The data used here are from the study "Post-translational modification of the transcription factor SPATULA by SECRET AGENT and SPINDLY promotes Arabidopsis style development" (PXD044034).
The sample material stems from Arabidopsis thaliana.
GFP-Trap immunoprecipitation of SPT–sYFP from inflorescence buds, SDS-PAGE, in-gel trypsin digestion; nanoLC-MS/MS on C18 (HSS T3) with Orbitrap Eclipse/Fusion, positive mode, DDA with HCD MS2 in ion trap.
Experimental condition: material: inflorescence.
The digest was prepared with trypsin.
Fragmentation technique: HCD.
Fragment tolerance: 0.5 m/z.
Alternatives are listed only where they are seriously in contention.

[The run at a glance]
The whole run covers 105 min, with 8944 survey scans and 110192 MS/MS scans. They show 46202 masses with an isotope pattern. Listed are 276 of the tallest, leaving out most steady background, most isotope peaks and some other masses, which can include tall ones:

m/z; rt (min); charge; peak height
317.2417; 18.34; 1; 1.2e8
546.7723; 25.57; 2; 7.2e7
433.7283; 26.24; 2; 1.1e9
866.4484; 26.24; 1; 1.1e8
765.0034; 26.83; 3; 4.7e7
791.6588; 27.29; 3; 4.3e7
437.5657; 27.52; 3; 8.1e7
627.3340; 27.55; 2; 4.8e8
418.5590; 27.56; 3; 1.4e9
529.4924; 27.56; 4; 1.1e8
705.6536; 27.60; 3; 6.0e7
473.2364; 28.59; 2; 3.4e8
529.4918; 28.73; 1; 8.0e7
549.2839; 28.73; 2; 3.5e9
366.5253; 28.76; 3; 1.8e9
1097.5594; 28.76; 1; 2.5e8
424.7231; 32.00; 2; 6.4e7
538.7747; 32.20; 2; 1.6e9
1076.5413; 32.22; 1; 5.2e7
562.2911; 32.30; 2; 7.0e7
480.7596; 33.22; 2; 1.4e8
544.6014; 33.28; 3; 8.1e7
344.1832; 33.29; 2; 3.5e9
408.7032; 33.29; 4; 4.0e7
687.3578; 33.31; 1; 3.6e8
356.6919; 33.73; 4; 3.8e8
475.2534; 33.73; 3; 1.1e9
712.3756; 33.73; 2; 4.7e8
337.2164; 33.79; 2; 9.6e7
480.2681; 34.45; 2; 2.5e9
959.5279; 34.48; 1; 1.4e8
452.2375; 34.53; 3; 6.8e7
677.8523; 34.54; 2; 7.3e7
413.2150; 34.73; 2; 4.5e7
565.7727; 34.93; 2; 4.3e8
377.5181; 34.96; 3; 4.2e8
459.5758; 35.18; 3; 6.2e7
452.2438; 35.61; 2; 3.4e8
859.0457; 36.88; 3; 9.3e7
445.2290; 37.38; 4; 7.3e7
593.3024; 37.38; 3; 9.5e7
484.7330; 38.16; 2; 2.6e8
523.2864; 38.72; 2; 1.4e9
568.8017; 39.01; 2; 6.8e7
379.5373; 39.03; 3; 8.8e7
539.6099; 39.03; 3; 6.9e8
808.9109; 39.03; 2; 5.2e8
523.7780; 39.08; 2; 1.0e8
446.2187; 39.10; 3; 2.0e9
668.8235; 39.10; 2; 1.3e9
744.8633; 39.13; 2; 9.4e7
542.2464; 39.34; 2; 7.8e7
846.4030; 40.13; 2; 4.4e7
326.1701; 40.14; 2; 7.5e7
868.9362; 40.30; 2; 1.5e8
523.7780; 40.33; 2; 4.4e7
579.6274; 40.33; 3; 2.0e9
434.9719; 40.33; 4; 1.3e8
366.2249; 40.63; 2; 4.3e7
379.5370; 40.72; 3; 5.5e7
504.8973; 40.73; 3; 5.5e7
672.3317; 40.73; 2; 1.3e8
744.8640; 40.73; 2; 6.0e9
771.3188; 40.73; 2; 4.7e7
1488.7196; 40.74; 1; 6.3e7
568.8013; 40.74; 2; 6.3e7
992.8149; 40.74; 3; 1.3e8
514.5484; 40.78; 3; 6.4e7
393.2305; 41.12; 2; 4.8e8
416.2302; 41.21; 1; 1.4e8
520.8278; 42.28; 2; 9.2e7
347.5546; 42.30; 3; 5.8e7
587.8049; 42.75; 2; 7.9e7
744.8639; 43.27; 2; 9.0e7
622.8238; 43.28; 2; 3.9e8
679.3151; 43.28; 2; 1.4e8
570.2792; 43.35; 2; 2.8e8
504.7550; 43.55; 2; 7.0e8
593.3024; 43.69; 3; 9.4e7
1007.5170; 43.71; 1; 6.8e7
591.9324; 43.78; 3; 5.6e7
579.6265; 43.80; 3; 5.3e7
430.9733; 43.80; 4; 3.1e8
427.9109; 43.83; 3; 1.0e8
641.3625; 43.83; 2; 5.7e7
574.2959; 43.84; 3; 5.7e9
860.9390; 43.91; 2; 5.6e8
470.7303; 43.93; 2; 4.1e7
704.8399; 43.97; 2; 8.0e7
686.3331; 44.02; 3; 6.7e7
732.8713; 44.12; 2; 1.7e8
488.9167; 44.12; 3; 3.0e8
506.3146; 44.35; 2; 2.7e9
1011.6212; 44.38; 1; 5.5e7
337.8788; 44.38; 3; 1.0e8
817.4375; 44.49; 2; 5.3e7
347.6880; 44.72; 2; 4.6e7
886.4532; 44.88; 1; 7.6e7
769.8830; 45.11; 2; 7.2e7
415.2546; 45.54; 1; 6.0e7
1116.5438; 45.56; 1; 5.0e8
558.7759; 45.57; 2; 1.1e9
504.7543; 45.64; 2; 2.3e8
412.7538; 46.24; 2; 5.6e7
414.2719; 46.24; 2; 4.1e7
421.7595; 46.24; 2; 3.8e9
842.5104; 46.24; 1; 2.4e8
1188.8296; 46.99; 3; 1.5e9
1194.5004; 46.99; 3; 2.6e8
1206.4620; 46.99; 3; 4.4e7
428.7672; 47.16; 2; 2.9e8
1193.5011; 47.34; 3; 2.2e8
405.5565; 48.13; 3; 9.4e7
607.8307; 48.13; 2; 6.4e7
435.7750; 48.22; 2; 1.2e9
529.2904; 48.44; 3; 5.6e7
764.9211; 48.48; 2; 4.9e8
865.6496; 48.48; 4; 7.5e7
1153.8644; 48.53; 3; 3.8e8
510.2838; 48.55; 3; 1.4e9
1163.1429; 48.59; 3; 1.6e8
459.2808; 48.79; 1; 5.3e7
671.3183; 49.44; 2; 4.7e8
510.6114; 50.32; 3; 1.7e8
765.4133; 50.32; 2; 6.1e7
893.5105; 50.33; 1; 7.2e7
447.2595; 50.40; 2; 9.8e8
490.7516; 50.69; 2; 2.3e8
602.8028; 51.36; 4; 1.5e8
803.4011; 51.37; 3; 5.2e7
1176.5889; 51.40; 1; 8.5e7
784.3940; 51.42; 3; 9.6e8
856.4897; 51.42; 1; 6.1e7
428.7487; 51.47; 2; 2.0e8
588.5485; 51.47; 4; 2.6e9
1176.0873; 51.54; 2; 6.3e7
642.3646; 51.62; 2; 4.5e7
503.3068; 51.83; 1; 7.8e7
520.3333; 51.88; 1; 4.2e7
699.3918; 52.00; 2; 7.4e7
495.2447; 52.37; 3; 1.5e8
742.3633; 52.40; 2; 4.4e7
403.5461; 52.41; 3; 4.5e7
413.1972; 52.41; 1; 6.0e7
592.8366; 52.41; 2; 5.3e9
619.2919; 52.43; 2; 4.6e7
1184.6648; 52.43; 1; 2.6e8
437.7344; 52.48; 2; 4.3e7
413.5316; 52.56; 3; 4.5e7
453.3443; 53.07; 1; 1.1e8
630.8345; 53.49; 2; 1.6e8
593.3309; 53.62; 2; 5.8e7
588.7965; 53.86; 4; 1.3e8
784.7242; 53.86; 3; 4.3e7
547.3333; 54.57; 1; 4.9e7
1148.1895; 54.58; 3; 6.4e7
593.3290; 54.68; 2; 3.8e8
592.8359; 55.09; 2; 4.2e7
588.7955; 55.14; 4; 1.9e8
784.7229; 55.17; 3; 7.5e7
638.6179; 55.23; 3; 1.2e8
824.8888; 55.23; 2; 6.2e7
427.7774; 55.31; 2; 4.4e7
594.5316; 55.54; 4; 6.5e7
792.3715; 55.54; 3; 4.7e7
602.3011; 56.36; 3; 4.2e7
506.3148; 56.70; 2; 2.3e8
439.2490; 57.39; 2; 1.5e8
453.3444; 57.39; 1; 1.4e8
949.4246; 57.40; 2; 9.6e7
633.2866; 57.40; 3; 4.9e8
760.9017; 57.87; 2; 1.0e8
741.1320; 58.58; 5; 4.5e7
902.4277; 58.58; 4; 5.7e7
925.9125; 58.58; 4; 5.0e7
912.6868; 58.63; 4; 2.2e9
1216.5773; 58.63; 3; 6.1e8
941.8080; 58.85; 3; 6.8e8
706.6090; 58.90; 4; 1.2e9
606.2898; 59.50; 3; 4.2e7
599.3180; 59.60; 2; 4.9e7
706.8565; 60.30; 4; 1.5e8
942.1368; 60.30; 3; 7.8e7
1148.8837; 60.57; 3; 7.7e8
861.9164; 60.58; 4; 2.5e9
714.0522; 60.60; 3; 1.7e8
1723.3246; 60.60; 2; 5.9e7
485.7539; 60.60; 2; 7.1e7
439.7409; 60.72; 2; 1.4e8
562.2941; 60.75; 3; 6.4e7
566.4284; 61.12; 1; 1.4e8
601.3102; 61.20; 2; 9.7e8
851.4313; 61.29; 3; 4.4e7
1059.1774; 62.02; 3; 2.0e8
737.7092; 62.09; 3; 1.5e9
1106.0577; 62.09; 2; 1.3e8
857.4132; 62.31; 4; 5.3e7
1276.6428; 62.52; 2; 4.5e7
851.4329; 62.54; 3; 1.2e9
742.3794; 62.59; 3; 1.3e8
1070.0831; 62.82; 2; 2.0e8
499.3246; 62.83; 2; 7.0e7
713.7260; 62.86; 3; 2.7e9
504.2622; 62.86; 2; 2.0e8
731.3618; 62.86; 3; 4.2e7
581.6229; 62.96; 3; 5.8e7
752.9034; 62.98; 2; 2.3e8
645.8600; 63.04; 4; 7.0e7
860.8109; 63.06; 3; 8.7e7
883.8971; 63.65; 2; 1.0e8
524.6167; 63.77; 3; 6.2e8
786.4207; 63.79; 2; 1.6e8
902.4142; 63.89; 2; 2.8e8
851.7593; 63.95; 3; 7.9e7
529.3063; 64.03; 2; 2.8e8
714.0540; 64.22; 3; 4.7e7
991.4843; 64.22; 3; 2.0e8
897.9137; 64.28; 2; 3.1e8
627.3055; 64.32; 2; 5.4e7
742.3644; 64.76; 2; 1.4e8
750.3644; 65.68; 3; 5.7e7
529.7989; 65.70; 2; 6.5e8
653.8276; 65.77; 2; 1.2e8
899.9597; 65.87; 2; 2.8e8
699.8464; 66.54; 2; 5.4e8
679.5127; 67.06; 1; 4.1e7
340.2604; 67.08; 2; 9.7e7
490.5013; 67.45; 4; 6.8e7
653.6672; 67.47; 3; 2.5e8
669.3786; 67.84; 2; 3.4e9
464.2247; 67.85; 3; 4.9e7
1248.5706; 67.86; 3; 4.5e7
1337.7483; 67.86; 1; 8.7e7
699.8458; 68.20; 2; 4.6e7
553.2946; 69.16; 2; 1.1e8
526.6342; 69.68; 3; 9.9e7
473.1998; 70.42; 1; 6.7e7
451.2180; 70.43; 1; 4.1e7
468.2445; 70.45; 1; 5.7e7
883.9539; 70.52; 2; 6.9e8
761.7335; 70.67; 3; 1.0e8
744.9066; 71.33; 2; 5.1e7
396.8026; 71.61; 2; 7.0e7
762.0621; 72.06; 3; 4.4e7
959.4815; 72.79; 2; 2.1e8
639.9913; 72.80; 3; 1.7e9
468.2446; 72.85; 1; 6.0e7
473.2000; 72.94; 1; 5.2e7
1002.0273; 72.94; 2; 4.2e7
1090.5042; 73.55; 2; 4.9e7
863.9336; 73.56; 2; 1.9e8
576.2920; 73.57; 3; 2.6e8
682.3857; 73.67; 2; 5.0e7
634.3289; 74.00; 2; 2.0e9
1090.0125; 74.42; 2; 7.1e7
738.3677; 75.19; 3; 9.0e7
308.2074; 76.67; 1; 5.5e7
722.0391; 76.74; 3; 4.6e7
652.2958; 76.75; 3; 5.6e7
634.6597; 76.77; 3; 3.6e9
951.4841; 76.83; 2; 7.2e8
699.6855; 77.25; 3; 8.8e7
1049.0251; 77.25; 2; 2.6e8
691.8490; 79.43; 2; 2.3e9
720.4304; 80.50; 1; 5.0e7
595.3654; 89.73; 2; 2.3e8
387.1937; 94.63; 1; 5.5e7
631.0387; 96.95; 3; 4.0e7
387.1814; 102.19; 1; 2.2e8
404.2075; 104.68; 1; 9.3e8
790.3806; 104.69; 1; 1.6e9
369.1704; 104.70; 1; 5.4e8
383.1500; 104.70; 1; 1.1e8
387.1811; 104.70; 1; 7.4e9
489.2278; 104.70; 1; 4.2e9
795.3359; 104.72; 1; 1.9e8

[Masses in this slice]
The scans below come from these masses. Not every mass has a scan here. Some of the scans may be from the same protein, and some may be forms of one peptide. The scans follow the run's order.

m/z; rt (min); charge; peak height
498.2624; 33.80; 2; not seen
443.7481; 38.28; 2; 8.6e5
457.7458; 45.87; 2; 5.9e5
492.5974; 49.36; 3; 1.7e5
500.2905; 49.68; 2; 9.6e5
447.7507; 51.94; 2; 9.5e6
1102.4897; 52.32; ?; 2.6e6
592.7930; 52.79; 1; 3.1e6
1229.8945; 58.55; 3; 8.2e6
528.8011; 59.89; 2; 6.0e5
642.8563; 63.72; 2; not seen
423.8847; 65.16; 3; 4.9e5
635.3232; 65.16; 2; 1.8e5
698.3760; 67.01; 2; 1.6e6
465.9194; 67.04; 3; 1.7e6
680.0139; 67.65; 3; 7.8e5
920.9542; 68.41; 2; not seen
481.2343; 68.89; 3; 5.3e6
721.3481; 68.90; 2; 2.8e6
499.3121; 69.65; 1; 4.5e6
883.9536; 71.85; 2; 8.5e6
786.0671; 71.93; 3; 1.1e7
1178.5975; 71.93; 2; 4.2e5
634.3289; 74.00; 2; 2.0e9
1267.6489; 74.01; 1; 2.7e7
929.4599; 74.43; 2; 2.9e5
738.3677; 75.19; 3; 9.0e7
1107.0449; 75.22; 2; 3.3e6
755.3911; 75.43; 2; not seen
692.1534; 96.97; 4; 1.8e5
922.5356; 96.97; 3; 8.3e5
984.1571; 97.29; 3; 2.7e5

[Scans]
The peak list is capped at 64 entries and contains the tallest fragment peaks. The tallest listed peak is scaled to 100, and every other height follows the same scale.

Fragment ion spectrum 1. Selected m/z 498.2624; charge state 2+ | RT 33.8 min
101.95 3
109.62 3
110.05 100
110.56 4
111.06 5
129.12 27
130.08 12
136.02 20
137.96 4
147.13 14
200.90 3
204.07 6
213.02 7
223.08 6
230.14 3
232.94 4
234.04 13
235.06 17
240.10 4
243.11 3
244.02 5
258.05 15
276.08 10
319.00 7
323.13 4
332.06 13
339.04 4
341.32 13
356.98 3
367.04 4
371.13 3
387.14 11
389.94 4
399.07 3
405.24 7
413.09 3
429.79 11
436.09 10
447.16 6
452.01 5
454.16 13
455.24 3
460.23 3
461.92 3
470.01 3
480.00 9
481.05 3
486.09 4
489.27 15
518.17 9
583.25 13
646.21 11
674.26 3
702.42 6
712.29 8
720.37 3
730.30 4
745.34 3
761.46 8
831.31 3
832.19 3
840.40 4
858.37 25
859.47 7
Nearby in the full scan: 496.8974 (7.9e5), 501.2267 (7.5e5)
Proposed peptide: HPDKLEEK
Confidence in the match: near certain
Protein: Maltose/maltodextrin-binding periplasmic protein (malE, P0AEX9, Escherichia coli)
Fragment ions: 147.13: y1; 276.08: y2; 405.24: y3; 518.17: y4; 646.21: y5; 761.46: y6; 858.37: y7; 429.79: y7++; 235.06: b2; 720.37: b6; 129.12: y1-H2O; 258.05: y2-H2O; 387.14: y3-H2O; 840.40: y7-H2O; 332.06: b3-H2O; 460.23: b4-H2O; 702.42: b6-H2O; 831.31: b7-H2O; 489.27: parent-H2O++; 859.47: y7 iso1

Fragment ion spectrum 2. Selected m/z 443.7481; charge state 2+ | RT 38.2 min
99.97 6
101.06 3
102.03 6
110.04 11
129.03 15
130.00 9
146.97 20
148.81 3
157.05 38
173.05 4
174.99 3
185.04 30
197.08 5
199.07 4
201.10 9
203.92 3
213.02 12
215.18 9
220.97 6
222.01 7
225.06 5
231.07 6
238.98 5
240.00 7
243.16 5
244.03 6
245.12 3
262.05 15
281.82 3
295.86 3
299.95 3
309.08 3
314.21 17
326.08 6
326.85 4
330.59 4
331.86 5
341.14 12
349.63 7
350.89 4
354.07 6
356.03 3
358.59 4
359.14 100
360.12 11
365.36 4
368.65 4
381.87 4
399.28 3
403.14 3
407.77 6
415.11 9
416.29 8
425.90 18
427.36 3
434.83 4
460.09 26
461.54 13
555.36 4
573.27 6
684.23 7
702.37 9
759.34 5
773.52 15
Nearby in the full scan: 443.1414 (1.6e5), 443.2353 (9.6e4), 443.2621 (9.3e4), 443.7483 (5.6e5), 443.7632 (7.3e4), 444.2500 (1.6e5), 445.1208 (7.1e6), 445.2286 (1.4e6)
Proposed peptide: LAEITPDK
Confidence in the match: near certain
Protein: Maltose/maltodextrin-binding periplasmic protein (malE, P0AEX9, Escherichia coli)
Fragment ions: 146.97: y1; 262.05: y2; 359.14: y3; 460.09: y4; 573.27: y5; 702.37: y6; 773.52: y7; 185.04: b2; 314.21: b3; 427.36: b4; 129.03: y1-H2O; 244.03: y2-H2O; 341.14: y3-H2O; 684.23: y6-H2O; 157.05: a2; 360.12: y3 iso1

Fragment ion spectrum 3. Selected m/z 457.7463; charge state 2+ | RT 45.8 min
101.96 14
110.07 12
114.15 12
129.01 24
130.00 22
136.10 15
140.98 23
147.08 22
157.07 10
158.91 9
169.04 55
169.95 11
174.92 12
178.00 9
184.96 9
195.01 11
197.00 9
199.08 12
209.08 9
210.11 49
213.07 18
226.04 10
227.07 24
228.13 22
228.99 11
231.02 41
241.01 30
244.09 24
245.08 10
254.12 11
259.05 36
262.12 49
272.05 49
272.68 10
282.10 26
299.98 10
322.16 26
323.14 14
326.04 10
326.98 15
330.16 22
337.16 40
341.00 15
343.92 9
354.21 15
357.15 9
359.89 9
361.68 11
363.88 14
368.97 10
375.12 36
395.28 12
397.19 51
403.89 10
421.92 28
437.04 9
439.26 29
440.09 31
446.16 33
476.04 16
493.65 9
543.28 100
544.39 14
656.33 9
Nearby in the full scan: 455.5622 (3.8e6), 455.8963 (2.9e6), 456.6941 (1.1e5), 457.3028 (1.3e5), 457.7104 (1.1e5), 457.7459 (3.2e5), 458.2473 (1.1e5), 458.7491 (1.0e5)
Proposed peptide: EEIPALDK
Confidence in the match: near certain
Protein: Maltose/maltodextrin-binding periplasmic protein (malE, P0AEX9, Escherichia coli)
Fragment ions: 147.08: y1; 262.12: y2; 375.12: y3; 446.16: y4; 543.28: y5; 272.05: y5++; 656.33: y6; 259.05: b2; 244.09: y2-H2O; 357.15: y3-H2O; 241.01: b2-H2O; 354.21: b3-H2O; 101.96: a1; 231.02: a2; 544.39: y5 iso1

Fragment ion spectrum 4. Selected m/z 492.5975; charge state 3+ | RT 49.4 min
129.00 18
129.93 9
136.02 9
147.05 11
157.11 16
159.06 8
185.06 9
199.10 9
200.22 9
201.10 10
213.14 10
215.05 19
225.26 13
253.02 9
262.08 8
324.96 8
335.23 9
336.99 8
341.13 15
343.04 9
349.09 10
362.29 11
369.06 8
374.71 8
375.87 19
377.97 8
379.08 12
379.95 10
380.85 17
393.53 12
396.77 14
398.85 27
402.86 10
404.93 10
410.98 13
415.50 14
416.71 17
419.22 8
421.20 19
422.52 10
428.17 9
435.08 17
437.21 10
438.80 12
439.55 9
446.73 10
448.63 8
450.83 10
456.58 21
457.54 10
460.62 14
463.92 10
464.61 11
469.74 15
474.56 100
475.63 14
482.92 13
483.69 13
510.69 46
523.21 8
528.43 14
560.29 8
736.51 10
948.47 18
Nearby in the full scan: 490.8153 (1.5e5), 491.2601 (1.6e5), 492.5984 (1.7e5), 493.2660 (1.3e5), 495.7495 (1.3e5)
Compared with scan 2, this peptide measures about 589.29 Da heavier. Recurring here: that scan's b2, y1 and y2. Moved by the same mass: scan 2's y3 to 948.47 (y8 here).
Proposed peptide: LAEITPDKAFQDK
Confidence in the match: very likely
Protein: Maltose/maltodextrin-binding periplasmic protein (malE, P0AEX9, Escherichia coli)
Fragment ions: 147.05: y1; 262.08: y2; 736.51: y6; 948.47: y8; 474.56: y8++; 185.06: b2; 528.43: b5; 435.08: b8++; 157.11: a2

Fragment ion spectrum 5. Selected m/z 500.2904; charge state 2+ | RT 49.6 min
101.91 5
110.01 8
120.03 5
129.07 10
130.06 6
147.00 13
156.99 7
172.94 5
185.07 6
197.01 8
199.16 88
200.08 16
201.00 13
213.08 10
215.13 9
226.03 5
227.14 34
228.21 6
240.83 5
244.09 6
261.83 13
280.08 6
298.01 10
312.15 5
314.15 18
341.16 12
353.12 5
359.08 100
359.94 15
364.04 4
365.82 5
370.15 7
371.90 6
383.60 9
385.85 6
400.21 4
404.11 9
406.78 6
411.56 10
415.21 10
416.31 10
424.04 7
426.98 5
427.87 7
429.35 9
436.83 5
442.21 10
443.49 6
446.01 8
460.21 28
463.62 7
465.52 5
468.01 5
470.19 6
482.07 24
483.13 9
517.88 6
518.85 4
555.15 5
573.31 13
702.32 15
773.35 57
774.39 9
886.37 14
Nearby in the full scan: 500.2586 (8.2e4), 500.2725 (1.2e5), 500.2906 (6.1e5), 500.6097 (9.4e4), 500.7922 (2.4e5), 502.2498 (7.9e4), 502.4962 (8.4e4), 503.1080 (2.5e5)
Relative to scan 2, this peptide measures about 113.08 Da heavier. Shared peaks include scan 2's y1, y3, y4, y5, y6 and y7. Shifted by that mass: scan 2's b2 to 298.01 (b3 here).
Proposed peptide: LLAEITPDK
Confidence in the match: near certain
Protein: Maltose/maltodextrin-binding periplasmic protein (malE, P0AEX9, Escherichia coli)
Fragment ions: 147.00: y1; 359.08: y3; 460.21: y4; 573.31: y5; 702.32: y6; 773.35: y7; 886.37: y8; 227.14: b2; 298.01: b3; 129.07: y1-H2O; 244.09: y2-H2O; 341.16: y3-H2O; 442.21: y4-H2O; 555.15: y5-H2O; 280.08: b3-H2O; 199.16: a2; 359.94: y3 iso1; 774.39: y7 iso1

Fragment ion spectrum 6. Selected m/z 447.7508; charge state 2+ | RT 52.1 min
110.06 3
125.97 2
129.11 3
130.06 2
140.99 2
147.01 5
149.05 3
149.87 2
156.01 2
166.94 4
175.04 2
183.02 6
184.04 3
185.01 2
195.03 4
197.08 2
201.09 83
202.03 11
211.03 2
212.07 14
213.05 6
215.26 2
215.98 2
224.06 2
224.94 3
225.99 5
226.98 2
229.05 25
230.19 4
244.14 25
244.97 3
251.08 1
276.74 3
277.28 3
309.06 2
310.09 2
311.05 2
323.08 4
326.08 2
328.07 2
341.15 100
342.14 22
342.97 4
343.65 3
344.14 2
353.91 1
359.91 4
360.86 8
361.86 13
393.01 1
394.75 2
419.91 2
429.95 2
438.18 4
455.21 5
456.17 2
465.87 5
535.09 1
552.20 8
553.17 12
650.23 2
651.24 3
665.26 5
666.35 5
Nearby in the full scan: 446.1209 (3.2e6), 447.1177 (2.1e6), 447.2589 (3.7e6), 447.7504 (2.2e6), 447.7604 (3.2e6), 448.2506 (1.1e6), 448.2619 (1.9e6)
Proposed peptide: DLLPN[+0.9840]PPK
Confidence in the match: very likely
Protein: Maltose/maltodextrin-binding periplasmic protein (malE, P0AEX9, Escherichia coli)
Fragment ions: 147.01: y1; 244.14: y2; 341.15: y3; 553.17: y5; 229.05: b2; 342.14: b3; 651.24: b6; 129.11: y1-H2O; 212.07: b2-NH3; 201.09: a2

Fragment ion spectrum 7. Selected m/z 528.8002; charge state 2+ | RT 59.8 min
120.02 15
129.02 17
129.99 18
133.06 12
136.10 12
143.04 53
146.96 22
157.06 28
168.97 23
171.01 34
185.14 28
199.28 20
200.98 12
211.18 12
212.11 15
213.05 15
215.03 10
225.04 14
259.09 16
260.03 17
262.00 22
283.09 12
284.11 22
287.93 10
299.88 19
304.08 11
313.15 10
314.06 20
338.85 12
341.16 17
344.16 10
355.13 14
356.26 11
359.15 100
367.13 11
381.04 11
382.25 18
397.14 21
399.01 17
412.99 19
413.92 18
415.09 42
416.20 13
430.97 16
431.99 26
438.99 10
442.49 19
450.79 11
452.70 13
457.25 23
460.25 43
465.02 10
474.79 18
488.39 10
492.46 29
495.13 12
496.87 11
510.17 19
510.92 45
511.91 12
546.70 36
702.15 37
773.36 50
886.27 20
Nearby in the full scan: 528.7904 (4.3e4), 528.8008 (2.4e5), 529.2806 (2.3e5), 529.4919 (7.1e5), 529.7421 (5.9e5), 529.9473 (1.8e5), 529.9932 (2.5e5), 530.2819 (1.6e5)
Compared with scan 5, this peptide measures about 57.02 Da heavier. The peaks in common include that scan's y1, y3, y4, y6, y7 and y8. Moved by the same mass: scan 5's b2 to 284.11 (b3 here), b3 to 355.13 (b4 here).
Proposed peptide: GLLAEITPDK
Confidence in the match: near certain
Protein: Maltose/maltodextrin-binding periplasmic protein (malE, P0AEX9, Escherichia coli)
Fragment ions: 146.96: y1; 262.00: y2; 359.15: y3; 460.25: y4; 702.15: y6; 773.36: y7; 886.27: y8; 171.01: b2; 284.11: b3; 355.13: b4; 129.02: y1-H2O; 129.99: y1-NH3; 143.04: a2

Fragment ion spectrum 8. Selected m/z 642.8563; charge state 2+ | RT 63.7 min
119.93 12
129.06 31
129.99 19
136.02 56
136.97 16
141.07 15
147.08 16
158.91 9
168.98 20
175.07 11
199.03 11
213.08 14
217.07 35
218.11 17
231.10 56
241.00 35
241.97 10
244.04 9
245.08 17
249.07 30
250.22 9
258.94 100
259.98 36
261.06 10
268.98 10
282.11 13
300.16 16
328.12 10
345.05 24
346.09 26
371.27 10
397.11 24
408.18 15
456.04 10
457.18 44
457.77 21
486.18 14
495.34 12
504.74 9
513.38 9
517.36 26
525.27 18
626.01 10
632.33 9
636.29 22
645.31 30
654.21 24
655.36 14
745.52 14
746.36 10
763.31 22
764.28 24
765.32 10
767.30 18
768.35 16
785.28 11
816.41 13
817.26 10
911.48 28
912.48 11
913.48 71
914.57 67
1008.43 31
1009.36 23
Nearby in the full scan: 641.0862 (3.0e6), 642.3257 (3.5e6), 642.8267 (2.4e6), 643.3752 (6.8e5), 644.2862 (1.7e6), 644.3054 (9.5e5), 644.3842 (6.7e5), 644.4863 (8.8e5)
Against scan 3, the neutral mass is about 370.22 Da heavier. Recurring here: scan 3's b2 and y1. Shifted by that mass, divided by the ion's charge: that scan's y2 to 632.33 (y5 here), y3 to 745.52 (y6 here), y4 to 816.41 (y7 here), y5 to 913.48 (y8 here), y5++ to 457.18 (y8++ here).
Proposed peptide: EEIPALDKELK
Confidence in the match: near certain
Protein: Maltose/maltodextrin-binding periplasmic protein (malE, P0AEX9, Escherichia coli)
Fragment ions: 147.08: y1; 517.36: y4; 632.33: y5; 745.52: y6; 816.41: y7; 913.48: y8; 457.18: y8++; 258.94: b2; 129.06: y1-H2O; 241.00: b2-H2O; 231.10: a2

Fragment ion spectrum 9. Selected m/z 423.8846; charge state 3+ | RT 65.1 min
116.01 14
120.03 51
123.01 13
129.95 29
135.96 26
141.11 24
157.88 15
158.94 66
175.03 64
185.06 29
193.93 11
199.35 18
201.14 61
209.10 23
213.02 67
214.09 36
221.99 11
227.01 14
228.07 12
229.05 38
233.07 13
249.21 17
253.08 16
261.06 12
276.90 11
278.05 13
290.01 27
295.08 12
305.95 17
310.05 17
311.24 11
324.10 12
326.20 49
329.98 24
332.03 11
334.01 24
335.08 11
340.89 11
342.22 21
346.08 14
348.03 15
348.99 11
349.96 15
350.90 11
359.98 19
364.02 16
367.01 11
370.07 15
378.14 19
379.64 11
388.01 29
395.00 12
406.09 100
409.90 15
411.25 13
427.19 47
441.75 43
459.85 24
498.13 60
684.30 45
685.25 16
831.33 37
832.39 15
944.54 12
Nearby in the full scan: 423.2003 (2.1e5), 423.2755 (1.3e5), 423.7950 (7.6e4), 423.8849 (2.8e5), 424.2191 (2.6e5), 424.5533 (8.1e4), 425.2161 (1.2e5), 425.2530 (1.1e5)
Proposed peptide: PDIIFWAHDR
Confidence in the match: near certain
Protein: Maltose/maltodextrin-binding periplasmic protein (malE, P0AEX9, Escherichia coli)
Fragment ions: 175.03: y1; 290.01: y2; 427.19: y3; 498.13: y4; 684.30: y5; 229.05: y5+++; 831.33: y6; 944.54: y7; 213.02: b2; 326.20: b3; 185.06: a2; 411.25: a4; 120.03: imm(F); 158.94: imm(W); 685.25: y5 iso1; 832.39: y6 iso1

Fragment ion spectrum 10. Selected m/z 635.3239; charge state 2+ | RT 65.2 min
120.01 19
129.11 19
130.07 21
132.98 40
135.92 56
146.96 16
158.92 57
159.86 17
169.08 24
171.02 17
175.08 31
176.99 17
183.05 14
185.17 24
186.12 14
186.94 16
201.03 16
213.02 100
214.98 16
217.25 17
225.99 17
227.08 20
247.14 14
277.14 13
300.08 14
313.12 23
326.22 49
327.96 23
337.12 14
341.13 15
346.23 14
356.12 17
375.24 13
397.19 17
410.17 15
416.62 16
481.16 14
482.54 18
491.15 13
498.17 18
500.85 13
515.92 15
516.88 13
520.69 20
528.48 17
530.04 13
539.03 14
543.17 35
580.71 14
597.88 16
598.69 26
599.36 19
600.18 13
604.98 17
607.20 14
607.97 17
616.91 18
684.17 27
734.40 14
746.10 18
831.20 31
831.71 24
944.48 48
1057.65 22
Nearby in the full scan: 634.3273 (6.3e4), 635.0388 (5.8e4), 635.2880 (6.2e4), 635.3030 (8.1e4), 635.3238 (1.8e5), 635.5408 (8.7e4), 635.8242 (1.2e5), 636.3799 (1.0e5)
The same neutral mass as scan 9, at another charge and at about the same time. Recurring here: that scan's b2, b3, y1, y4, y5, y6 and y7.
Proposed peptide: PDIIFWAHDR
Confidence in the match: near certain
Protein: Maltose/maltodextrin-binding periplasmic protein (malE, P0AEX9, Escherichia coli)
Fragment ions: 175.08: y1; 498.17: y4; 684.17: y5; 831.20: y6; 944.48: y7; 1057.65: y8; 213.02: b2; 326.22: b3; 410.17: y3-NH3; 481.16: y4-NH3; 185.17: a2; 120.01: imm(F); 158.92: imm(W)

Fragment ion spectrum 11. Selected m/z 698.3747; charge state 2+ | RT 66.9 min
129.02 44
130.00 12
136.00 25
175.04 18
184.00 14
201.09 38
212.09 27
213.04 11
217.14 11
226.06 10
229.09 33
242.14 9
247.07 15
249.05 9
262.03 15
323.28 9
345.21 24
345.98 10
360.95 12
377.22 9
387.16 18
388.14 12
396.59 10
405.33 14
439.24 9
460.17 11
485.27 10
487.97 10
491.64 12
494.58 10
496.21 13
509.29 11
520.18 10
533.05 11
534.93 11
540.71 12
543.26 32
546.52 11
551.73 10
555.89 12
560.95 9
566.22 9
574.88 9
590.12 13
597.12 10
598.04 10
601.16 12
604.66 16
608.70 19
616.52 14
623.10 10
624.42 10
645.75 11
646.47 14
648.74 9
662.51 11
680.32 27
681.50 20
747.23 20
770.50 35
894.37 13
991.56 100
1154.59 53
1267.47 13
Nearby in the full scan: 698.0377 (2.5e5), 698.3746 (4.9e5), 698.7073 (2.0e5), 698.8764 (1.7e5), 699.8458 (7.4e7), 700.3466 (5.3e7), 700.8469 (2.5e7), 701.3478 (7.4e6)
Proposed peptide: KLYPFTWDAVR
Confidence in the match: near certain
Protein: Maltose/maltodextrin-binding periplasmic protein (malE, P0AEX9, Escherichia coli)
Fragment ions: 175.04: y1; 345.21: y3; 460.17: y4; 646.47: y5; 747.23: y6; 894.37: y7; 991.56: y8; 1154.59: y9; 1267.47: y10; 242.14: b2; 405.33: b3; 387.16: b3-H2O; 485.27: b4-NH3; 377.22: a3; 136.00: imm(Y)

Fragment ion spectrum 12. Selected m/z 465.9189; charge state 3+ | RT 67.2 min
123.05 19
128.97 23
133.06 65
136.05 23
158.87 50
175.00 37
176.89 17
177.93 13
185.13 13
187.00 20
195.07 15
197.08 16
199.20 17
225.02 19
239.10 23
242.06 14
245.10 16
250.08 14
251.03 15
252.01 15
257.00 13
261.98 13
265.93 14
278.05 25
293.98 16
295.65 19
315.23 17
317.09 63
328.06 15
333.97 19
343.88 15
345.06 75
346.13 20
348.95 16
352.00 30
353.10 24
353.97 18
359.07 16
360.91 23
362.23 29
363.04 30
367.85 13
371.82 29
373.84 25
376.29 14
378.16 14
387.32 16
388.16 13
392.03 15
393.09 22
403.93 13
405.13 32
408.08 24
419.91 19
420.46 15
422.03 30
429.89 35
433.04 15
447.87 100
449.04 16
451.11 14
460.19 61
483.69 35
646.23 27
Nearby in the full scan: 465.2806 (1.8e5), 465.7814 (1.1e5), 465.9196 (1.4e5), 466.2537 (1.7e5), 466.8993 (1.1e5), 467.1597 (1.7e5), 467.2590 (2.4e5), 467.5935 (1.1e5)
Same neutral mass as scan 11, in a different charge state and at about the same time. The peaks in common include that scan's b2, b3, y1, y3, y4 and y5.
Proposed peptide: KLYPFTWDAVR
Confidence in the match: near certain
Protein: Maltose/maltodextrin-binding periplasmic protein (malE, P0AEX9, Escherichia coli)
Fragment ions: 175.00: y1; 345.06: y3; 460.19: y4; 646.23: y5; 447.87: y7++; 242.06: b2; 405.13: b3; 328.06: y3-NH3; 225.02: b2-NH3; 136.05: imm(Y); 158.87: imm(W)

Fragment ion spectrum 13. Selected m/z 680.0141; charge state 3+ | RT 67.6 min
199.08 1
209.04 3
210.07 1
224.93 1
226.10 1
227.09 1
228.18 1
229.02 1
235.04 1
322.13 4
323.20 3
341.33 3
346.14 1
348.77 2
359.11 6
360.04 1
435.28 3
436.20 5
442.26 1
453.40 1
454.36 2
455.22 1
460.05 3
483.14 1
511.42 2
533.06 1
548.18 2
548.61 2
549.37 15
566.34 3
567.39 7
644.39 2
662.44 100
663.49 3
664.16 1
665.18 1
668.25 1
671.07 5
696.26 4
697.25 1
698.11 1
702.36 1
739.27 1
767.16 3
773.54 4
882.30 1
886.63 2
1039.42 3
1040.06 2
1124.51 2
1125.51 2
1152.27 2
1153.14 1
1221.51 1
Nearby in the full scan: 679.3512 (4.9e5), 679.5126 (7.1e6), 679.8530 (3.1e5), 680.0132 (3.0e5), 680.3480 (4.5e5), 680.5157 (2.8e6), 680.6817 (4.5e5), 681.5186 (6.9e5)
Proposed peptide: DRFGGYAQSGLLAEITPDK
Confidence in the match: near certain
Protein: Maltose/maltodextrin-binding periplasmic protein (malE, P0AEX9, Escherichia coli)
Fragment ions: 359.11: y3; 460.05: y4; 696.26: b6; 767.16: b7; 1039.42: b10; 511.42: b10-H2O++; 360.04: y3 iso1; 697.25: b6 iso1

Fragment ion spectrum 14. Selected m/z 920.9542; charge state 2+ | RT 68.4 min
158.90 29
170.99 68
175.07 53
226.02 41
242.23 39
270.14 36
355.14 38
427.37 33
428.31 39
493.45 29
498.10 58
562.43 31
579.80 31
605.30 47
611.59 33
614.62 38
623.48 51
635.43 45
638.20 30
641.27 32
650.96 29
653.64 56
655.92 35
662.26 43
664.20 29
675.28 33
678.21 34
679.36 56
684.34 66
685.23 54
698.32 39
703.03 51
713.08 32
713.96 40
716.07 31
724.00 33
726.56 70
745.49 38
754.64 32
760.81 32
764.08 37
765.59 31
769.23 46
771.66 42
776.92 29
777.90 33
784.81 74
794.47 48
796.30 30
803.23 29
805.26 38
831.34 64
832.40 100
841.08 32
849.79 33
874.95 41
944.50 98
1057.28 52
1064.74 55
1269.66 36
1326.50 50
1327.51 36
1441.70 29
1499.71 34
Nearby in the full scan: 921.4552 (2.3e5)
Relative to scan 10, this peptide measures about 571.26 Da heavier. Shared peaks include scan 10's y1, y4, y5, y6, y7 and y8.
Proposed peptide: VAATGDGPDIIFWAHDR
Confidence in the match: near certain
Protein: Maltose/maltodextrin-binding periplasmic protein (malE, P0AEX9, Escherichia coli)
Fragment ions: 175.07: y1; 427.37: y3; 498.10: y4; 684.34: y5; 831.34: y6; 944.50: y7; 1057.28: y8; 1269.66: y10; 635.43: y10++; 1326.50: y11; 664.20: y11++; 1441.70: y12; 170.99: b2; 242.23: b3; 158.90: imm(W); 1327.51: y11 iso1

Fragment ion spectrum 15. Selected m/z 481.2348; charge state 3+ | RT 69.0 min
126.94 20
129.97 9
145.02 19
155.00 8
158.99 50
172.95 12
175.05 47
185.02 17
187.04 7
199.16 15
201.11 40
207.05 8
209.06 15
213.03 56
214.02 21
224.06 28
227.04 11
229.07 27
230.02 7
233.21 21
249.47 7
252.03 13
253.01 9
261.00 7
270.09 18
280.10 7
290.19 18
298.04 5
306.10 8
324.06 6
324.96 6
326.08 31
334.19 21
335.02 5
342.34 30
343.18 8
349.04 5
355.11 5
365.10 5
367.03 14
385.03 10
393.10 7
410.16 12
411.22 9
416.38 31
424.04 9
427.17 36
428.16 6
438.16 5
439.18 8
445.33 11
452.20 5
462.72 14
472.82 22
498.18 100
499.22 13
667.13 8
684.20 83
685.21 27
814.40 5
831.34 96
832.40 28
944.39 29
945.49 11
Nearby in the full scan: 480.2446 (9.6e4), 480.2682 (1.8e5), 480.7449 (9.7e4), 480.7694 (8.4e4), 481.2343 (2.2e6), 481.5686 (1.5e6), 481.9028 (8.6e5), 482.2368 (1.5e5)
Compared with scan 10, the neutral mass is about 172.05 Da heavier. Shared peaks include scan 10's y1, y5 and y6. Shifted by that mass: that scan's b2 to 385.03 (b4 here).
Proposed peptide: DGPDIIFWAHDR
Confidence in the match: near certain
Protein: Maltose/maltodextrin-binding periplasmic protein (malE, P0AEX9, Escherichia coli)
Fragment ions: 175.05: y1; 290.19: y2; 427.17: y3; 684.20: y5; 831.34: y6; 416.38: y6++; 424.04: y10+++; 172.95: b2; 270.09: b3; 385.03: b4; 306.10: b6++; 410.16: y3-NH3; 814.40: y6-NH3; 155.00: b2-H2O; 252.03: b3-H2O; 367.03: b4-H2O; 145.02: a2; 472.82: y7++ or b8++; 498.18: y4 or b5; 944.39: y7 or b8; 158.99: imm(W); 428.16: y3 iso1; 685.21: y5 iso1; 832.40: y6 iso1

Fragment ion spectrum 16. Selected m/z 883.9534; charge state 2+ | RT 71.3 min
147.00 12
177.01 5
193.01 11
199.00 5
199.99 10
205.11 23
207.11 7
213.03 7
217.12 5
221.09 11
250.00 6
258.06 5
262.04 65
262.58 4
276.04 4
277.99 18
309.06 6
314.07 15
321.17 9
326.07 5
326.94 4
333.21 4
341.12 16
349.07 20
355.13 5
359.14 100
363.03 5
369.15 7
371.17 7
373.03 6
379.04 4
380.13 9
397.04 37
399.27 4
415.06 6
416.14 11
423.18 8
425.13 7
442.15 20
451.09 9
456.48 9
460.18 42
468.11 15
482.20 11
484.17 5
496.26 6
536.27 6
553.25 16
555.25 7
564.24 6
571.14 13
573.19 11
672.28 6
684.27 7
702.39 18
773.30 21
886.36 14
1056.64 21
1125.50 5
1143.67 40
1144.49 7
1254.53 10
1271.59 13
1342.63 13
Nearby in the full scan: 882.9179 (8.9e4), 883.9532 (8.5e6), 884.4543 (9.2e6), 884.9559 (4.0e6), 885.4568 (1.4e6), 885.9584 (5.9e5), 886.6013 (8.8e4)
Relative to scan 13, the neutral mass is about 271.13 Da lighter. Shared peaks include scan 13's y3 and y4. Shifted by that mass: scan 13's b6 to 425.13 (b4 here), b7 to 496.26 (b5 here).
Proposed peptide: FGGYAQSGLLAEITPDK
Confidence in the match: near certain
Protein: Maltose/maltodextrin-binding periplasmic protein (malE, P0AEX9, Escherichia coli)
Fragment ions: 147.00: y1; 359.14: y3; 460.18: y4; 573.19: y5; 702.39: y6; 773.30: y7; 886.36: y8; 1056.64: y10; 1143.67: y11; 1271.59: y12; 1342.63: y13; 205.11: b2; 425.13: b4; 496.26: b5; 341.12: y3-H2O; 442.15: y4-H2O; 555.25: y5-H2O; 684.27: y6-H2O; 1125.50: y11-H2O; 1254.53: y12-NH3; 177.01: a2; 397.04: a4; 468.11: a5; 262.04: y2 or b3; 1144.49: y11 iso1

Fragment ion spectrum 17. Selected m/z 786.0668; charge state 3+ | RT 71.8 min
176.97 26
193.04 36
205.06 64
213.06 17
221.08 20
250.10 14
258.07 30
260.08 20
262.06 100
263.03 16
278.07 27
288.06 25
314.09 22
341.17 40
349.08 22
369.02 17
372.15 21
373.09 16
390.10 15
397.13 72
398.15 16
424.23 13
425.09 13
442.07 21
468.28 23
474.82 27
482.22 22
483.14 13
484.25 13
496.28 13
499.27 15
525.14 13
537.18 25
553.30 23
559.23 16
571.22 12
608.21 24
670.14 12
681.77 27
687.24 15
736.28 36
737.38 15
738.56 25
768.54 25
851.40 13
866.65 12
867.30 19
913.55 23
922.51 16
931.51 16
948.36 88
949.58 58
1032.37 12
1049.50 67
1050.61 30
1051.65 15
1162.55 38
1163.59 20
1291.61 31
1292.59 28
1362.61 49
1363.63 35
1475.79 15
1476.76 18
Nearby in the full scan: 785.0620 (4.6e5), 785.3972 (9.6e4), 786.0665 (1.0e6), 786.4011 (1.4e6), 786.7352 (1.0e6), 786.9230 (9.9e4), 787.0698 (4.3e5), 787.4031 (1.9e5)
Relative to scan 16, this peptide measures about 589.29 Da heavier. Shared peaks include scan 16's b2 and b5. Shifted by that mass: that scan's y1 to 736.28 (y6 here), y3 to 948.36 (y8 here), y4 to 1049.50 (y9 here), y5 to 1162.55 (y10 here), y6 to 1291.61 (y11 here).
Proposed peptide: FGGYAQSGLLAEITPDKAFQDK
Confidence in the match: near certain
Protein: Maltose/maltodextrin-binding periplasmic protein (malE, P0AEX9, Escherichia coli)
Fragment ions: 390.10: y3; 537.18: y4; 608.21: y5; 736.28: y6; 851.40: y7; 948.36: y8; 474.82: y8++; 1049.50: y9; 1162.55: y10; 1291.61: y11; 1362.61: y12; 681.77: y12++; 1475.79: y13; 738.56: y13++; 867.30: y16++; 205.06: b2; 213.06: b4++; 496.28: b5; 372.15: y3-H2O; 176.97: a2; 397.13: a4; 262.06: y2 or b3; 737.38: y6 iso1; 1050.61: y9 iso1; 1163.59: y10 iso1; 1292.59: y11 iso1; 1363.63: y12 iso1

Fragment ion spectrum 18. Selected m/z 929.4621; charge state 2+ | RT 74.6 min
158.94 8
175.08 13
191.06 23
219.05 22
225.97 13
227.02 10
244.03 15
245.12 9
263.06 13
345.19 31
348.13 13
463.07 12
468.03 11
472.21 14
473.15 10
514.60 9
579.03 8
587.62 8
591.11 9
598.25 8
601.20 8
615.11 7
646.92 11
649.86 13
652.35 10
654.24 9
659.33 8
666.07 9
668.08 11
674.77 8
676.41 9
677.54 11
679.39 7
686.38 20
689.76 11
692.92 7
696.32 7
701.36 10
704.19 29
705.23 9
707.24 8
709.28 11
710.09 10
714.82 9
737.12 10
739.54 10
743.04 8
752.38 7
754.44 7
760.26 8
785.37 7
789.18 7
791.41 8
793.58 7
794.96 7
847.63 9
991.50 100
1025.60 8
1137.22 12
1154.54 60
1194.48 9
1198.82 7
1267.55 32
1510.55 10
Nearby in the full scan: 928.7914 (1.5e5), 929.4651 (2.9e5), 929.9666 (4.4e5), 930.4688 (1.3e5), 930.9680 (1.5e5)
Compared with scan 12, the neutral mass is about 462.17 Da heavier. The peaks in common include scan 12's y1 and y3. Moved by the same mass: that scan's b2 to 704.19 (b6 here).
Proposed peptide: AFQ[+0.9840]DKLYPFTWDAVR
Confidence in the match: near certain
Protein: Maltose/maltodextrin-binding periplasmic protein (malE, P0AEX9, Escherichia coli)
Fragment ions: 175.08: y1; 345.19: y3; 991.50: y8; 1154.54: y9; 1267.55: y10; 219.05: b2; 348.13: b3; 463.07: b4; 591.11: b5; 704.19: b6; 686.38: b6-H2O; 1194.48: b10-H2O; 191.06: a2; 676.41: a6; 158.94: imm(W); 705.23: b6 iso1

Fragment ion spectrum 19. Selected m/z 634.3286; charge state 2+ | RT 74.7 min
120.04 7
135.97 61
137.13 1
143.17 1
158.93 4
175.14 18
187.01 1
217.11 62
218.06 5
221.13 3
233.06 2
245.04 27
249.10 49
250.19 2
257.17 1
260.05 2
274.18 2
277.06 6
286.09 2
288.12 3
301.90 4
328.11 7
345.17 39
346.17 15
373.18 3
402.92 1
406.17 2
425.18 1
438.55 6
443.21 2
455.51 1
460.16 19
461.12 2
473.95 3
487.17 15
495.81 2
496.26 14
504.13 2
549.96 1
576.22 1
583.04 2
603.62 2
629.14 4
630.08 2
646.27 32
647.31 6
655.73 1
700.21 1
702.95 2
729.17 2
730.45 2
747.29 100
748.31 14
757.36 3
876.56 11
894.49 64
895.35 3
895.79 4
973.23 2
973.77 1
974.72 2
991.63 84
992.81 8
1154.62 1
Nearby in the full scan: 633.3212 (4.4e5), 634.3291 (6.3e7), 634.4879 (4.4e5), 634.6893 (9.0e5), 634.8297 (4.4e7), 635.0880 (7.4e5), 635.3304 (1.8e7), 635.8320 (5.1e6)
Against scan 11, this peptide measures about 128.09 Da lighter. The peaks in common include that scan's y1, y3, y4, y5, y6, y7 and y8. Moved by the same mass: that scan's b3 to 277.06 (b2 here).
Proposed peptide: LYPFTWDAVR
Confidence in the match: near certain
Protein: Maltose/maltodextrin-binding periplasmic protein (malE, P0AEX9, Escherichia coli)
Fragment ions: 175.14: y1; 274.18: y2; 345.17: y3; 460.16: y4; 646.27: y5; 747.29: y6; 894.49: y7; 991.63: y8; 496.26: y8++; 277.06: b2; 328.11: y3-NH3; 443.21: y4-NH3; 730.45: y6-NH3; 487.17: y8-H2O++; 260.05: b2-NH3; 249.10: a2; 120.04: imm(F); 135.97: imm(Y); 158.93: imm(W); 461.12: y4 iso1; 647.31: y5 iso1; 748.31: y6 iso1; 992.81: y8 iso1

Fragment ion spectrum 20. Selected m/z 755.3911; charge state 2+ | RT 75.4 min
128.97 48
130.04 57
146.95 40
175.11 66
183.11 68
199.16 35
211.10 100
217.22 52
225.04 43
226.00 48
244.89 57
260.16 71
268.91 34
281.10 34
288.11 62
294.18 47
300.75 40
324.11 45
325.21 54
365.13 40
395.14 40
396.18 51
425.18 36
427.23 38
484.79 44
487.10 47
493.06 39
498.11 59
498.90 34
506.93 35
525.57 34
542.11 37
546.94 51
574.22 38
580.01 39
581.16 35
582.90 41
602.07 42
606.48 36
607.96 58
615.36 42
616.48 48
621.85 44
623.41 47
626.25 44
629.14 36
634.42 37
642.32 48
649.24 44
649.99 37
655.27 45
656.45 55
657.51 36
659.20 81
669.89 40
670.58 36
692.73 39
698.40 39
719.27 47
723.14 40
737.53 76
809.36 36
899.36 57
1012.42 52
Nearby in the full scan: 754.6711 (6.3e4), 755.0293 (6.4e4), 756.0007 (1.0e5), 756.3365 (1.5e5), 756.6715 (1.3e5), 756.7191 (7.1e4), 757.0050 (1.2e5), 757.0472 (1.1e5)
Proposed peptide: TWPLIAADGGYAFK
Confidence in the match: very likely
Protein: Maltose/maltodextrin-binding periplasmic protein (malE, P0AEX9, Escherichia coli)
Fragment ions: 146.95: y1; 294.18: y2; 365.13: y3; 642.32: y6; 899.36: y9; 1012.42: y10; 506.93: y10++; 288.11: b2; 260.16: a2

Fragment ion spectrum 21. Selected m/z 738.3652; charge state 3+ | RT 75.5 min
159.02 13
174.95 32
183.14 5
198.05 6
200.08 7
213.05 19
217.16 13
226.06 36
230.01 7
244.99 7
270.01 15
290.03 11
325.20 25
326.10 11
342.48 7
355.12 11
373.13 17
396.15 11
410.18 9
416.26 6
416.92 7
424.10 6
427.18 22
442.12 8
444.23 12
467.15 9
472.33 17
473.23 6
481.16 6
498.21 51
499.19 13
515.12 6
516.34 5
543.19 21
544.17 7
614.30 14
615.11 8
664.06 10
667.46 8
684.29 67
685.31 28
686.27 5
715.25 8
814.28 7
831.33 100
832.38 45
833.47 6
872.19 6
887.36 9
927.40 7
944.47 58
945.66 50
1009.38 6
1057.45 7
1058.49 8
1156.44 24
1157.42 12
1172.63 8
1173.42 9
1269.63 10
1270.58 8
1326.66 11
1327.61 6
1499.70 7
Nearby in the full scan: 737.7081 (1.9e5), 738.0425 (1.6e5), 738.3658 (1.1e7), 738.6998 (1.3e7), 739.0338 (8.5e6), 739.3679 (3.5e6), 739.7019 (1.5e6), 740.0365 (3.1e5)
Relative to scan 14, this peptide measures about 372.18 Da heavier. Recurring here: that scan's y3, y4, y5, y6, y7, y8, y11 and y11++. Shifted by that mass: that scan's b2 to 543.19 (b5 here), b3 to 614.30 (b6 here).
Proposed peptide: FPQVAATGDGPDIIFWAHDR
Confidence in the match: near certain
Protein: Maltose/maltodextrin-binding periplasmic protein (malE, P0AEX9, Escherichia coli)
Fragment ions: 174.95: y1; 290.03: y2; 427.18: y3; 498.21: y4; 684.29: y5; 831.33: y6; 416.26: y6++; 944.47: y7; 1057.45: y8; 1172.63: y9; 1326.66: y11; 664.06: y11++; 244.99: b2; 373.13: b3; 472.33: b4; 543.19: b5; 614.30: b6; 715.25: b7; 887.36: b9; 1156.44: b12; 410.18: y3-NH3; 814.28: y6-NH3; 355.12: b3-H2O; 217.16: a2; 444.23: a4 or b9++; 1269.63: y10 or b13; 159.02: imm(W); 473.23: b4 iso1; 499.19: y4 iso1; 544.17: b5 iso1; 685.31: y5 iso1; 832.38: y6 iso1; 1157.42: b12 iso1; 1327.61: y11 iso1

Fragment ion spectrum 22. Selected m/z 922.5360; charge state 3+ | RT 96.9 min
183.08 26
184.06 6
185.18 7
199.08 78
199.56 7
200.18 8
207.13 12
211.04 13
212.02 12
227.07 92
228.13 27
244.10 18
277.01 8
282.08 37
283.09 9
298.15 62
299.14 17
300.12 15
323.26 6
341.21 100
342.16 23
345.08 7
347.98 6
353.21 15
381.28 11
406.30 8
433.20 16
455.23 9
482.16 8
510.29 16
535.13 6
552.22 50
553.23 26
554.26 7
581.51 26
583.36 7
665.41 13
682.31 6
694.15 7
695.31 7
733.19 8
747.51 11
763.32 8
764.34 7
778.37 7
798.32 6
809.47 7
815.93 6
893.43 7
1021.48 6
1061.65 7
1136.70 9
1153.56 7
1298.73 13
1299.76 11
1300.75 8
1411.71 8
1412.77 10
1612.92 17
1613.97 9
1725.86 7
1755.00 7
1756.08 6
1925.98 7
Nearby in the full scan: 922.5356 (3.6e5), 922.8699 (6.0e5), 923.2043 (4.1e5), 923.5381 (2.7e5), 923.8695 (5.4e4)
Proposed peptide: LIAYPIAVEALSLIYNKDLLPNPPK
Confidence in the match: near certain
Protein: Maltose/maltodextrin-binding periplasmic protein (malE, P0AEX9, Escherichia coli)
Fragment ions: 244.10: y2; 341.21: y3; 455.23: y4; 552.22: y5; 665.41: y6; 778.37: y7; 893.43: y8; 1021.48: y9; 1298.73: y11; 1411.71: y12; 1153.56: y21++; 227.07: b2; 298.15: b3; 815.93: b15++; 323.26: y3-H2O; 1136.70: b11-H2O; 1612.92: b15-H2O; 199.08: a2; 433.20: a4; 1299.76: y11 iso1; 1613.97: b15-H2O iso1

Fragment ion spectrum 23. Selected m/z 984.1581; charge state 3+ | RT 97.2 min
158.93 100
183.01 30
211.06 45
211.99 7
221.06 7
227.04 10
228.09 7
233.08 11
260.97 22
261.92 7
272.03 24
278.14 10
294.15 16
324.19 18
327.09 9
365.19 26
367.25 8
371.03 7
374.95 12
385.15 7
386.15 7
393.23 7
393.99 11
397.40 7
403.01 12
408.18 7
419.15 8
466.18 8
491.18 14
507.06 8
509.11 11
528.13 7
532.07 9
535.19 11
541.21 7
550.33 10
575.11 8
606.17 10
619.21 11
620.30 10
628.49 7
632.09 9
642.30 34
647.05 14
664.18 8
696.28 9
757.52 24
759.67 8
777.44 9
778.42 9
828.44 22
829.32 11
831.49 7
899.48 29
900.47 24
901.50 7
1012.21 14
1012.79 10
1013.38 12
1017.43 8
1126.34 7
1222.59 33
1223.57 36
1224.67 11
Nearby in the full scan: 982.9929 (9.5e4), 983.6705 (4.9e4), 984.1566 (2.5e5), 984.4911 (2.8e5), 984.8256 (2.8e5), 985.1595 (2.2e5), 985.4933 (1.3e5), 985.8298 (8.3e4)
Compared with scan 20, this peptide measures about 1440.68 Da heavier. Recurring here: that scan's y2, y3, y6, y9 and y10++.
Proposed peptide: SALMFNLQEPYFTWPLIAADGGYAFK
Confidence in the match: near certain
Protein: Maltose/maltodextrin-binding periplasmic protein (malE, P0AEX9, Escherichia coli)
Fragment ions: 294.15: y2; 365.19: y3; 183.01: y3++; 528.13: y4; 642.30: y6; 757.52: y7; 828.44: y8; 899.48: y9; 507.06: y10++; 1222.59: y12; 272.03: b3; 403.01: b4; 550.33: b5; 664.18: b6; 777.44: b7; 385.15: b4-H2O; 829.32: y8 iso1

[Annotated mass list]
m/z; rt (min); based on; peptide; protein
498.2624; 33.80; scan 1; HPDKLEEK; malE
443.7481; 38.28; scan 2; LAEITPDK; malE
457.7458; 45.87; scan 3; EEIPALDK; malE
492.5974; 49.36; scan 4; LAEITPDKAFQDK; malE
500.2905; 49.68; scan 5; LLAEITPDK; malE
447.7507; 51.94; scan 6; DLLPN[+0.9840]PPK; malE
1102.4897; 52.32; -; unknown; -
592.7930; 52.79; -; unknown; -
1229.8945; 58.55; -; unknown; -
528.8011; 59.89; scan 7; GLLAEITPDK; malE
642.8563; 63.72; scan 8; EEIPALDKELK; malE
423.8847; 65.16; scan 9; PDIIFWAHDR; malE
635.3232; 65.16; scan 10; PDIIFWAHDR; malE
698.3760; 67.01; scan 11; KLYPFTWDAVR; malE
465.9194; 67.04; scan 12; KLYPFTWDAVR; malE
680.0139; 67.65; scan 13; DRFGGYAQSGLLAEITPDK; malE
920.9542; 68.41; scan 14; VAATGDGPDIIFWAHDR; malE
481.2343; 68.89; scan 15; DGPDIIFWAHDR; malE
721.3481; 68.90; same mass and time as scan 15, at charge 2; DGPDIIFWAHDR; malE
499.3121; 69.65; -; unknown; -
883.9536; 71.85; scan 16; FGGYAQSGLLAEITPDK; malE
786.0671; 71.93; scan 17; FGGYAQSGLLAEITPDKAFQDK; malE
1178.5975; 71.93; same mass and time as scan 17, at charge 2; FGGYAQSGLLAEITPDKAFQDK; malE
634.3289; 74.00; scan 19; LYPFTWDAVR; malE
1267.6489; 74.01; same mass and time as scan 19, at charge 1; LYPFTWDAVR; malE
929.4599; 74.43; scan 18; AFQ[+0.9840]DKLYPFTWDAVR; malE
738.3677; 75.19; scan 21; FPQVAATGDGPDIIFWAHDR; malE
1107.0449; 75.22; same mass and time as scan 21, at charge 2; FPQVAATGDGPDIIFWAHDR; malE
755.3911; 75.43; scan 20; TWPLIAADGGYAFK; malE
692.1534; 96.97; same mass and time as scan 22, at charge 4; LIAYPIAVEALSLIYNKDLLPNPPK; malE
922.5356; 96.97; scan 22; LIAYPIAVEALSLIYNKDLLPNPPK; malE
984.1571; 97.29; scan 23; SALMFNLQEPYFTWPLIAADGGYAFK; malE

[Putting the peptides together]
- Scans 1, 2, 3, 4, 5, 6, 7, 8, 9, 10, 11, 12, 13, 14, 15, 16, 17, 18, 19, 20, 21, 22 and 23: 21 peptides of Maltose/maltodextrin-binding periplasmic protein (malE, P0AEX9, Escherichia coli). These scans cover residues 65-124, 129-153, 156-166 and 171-196 of its 396 residues.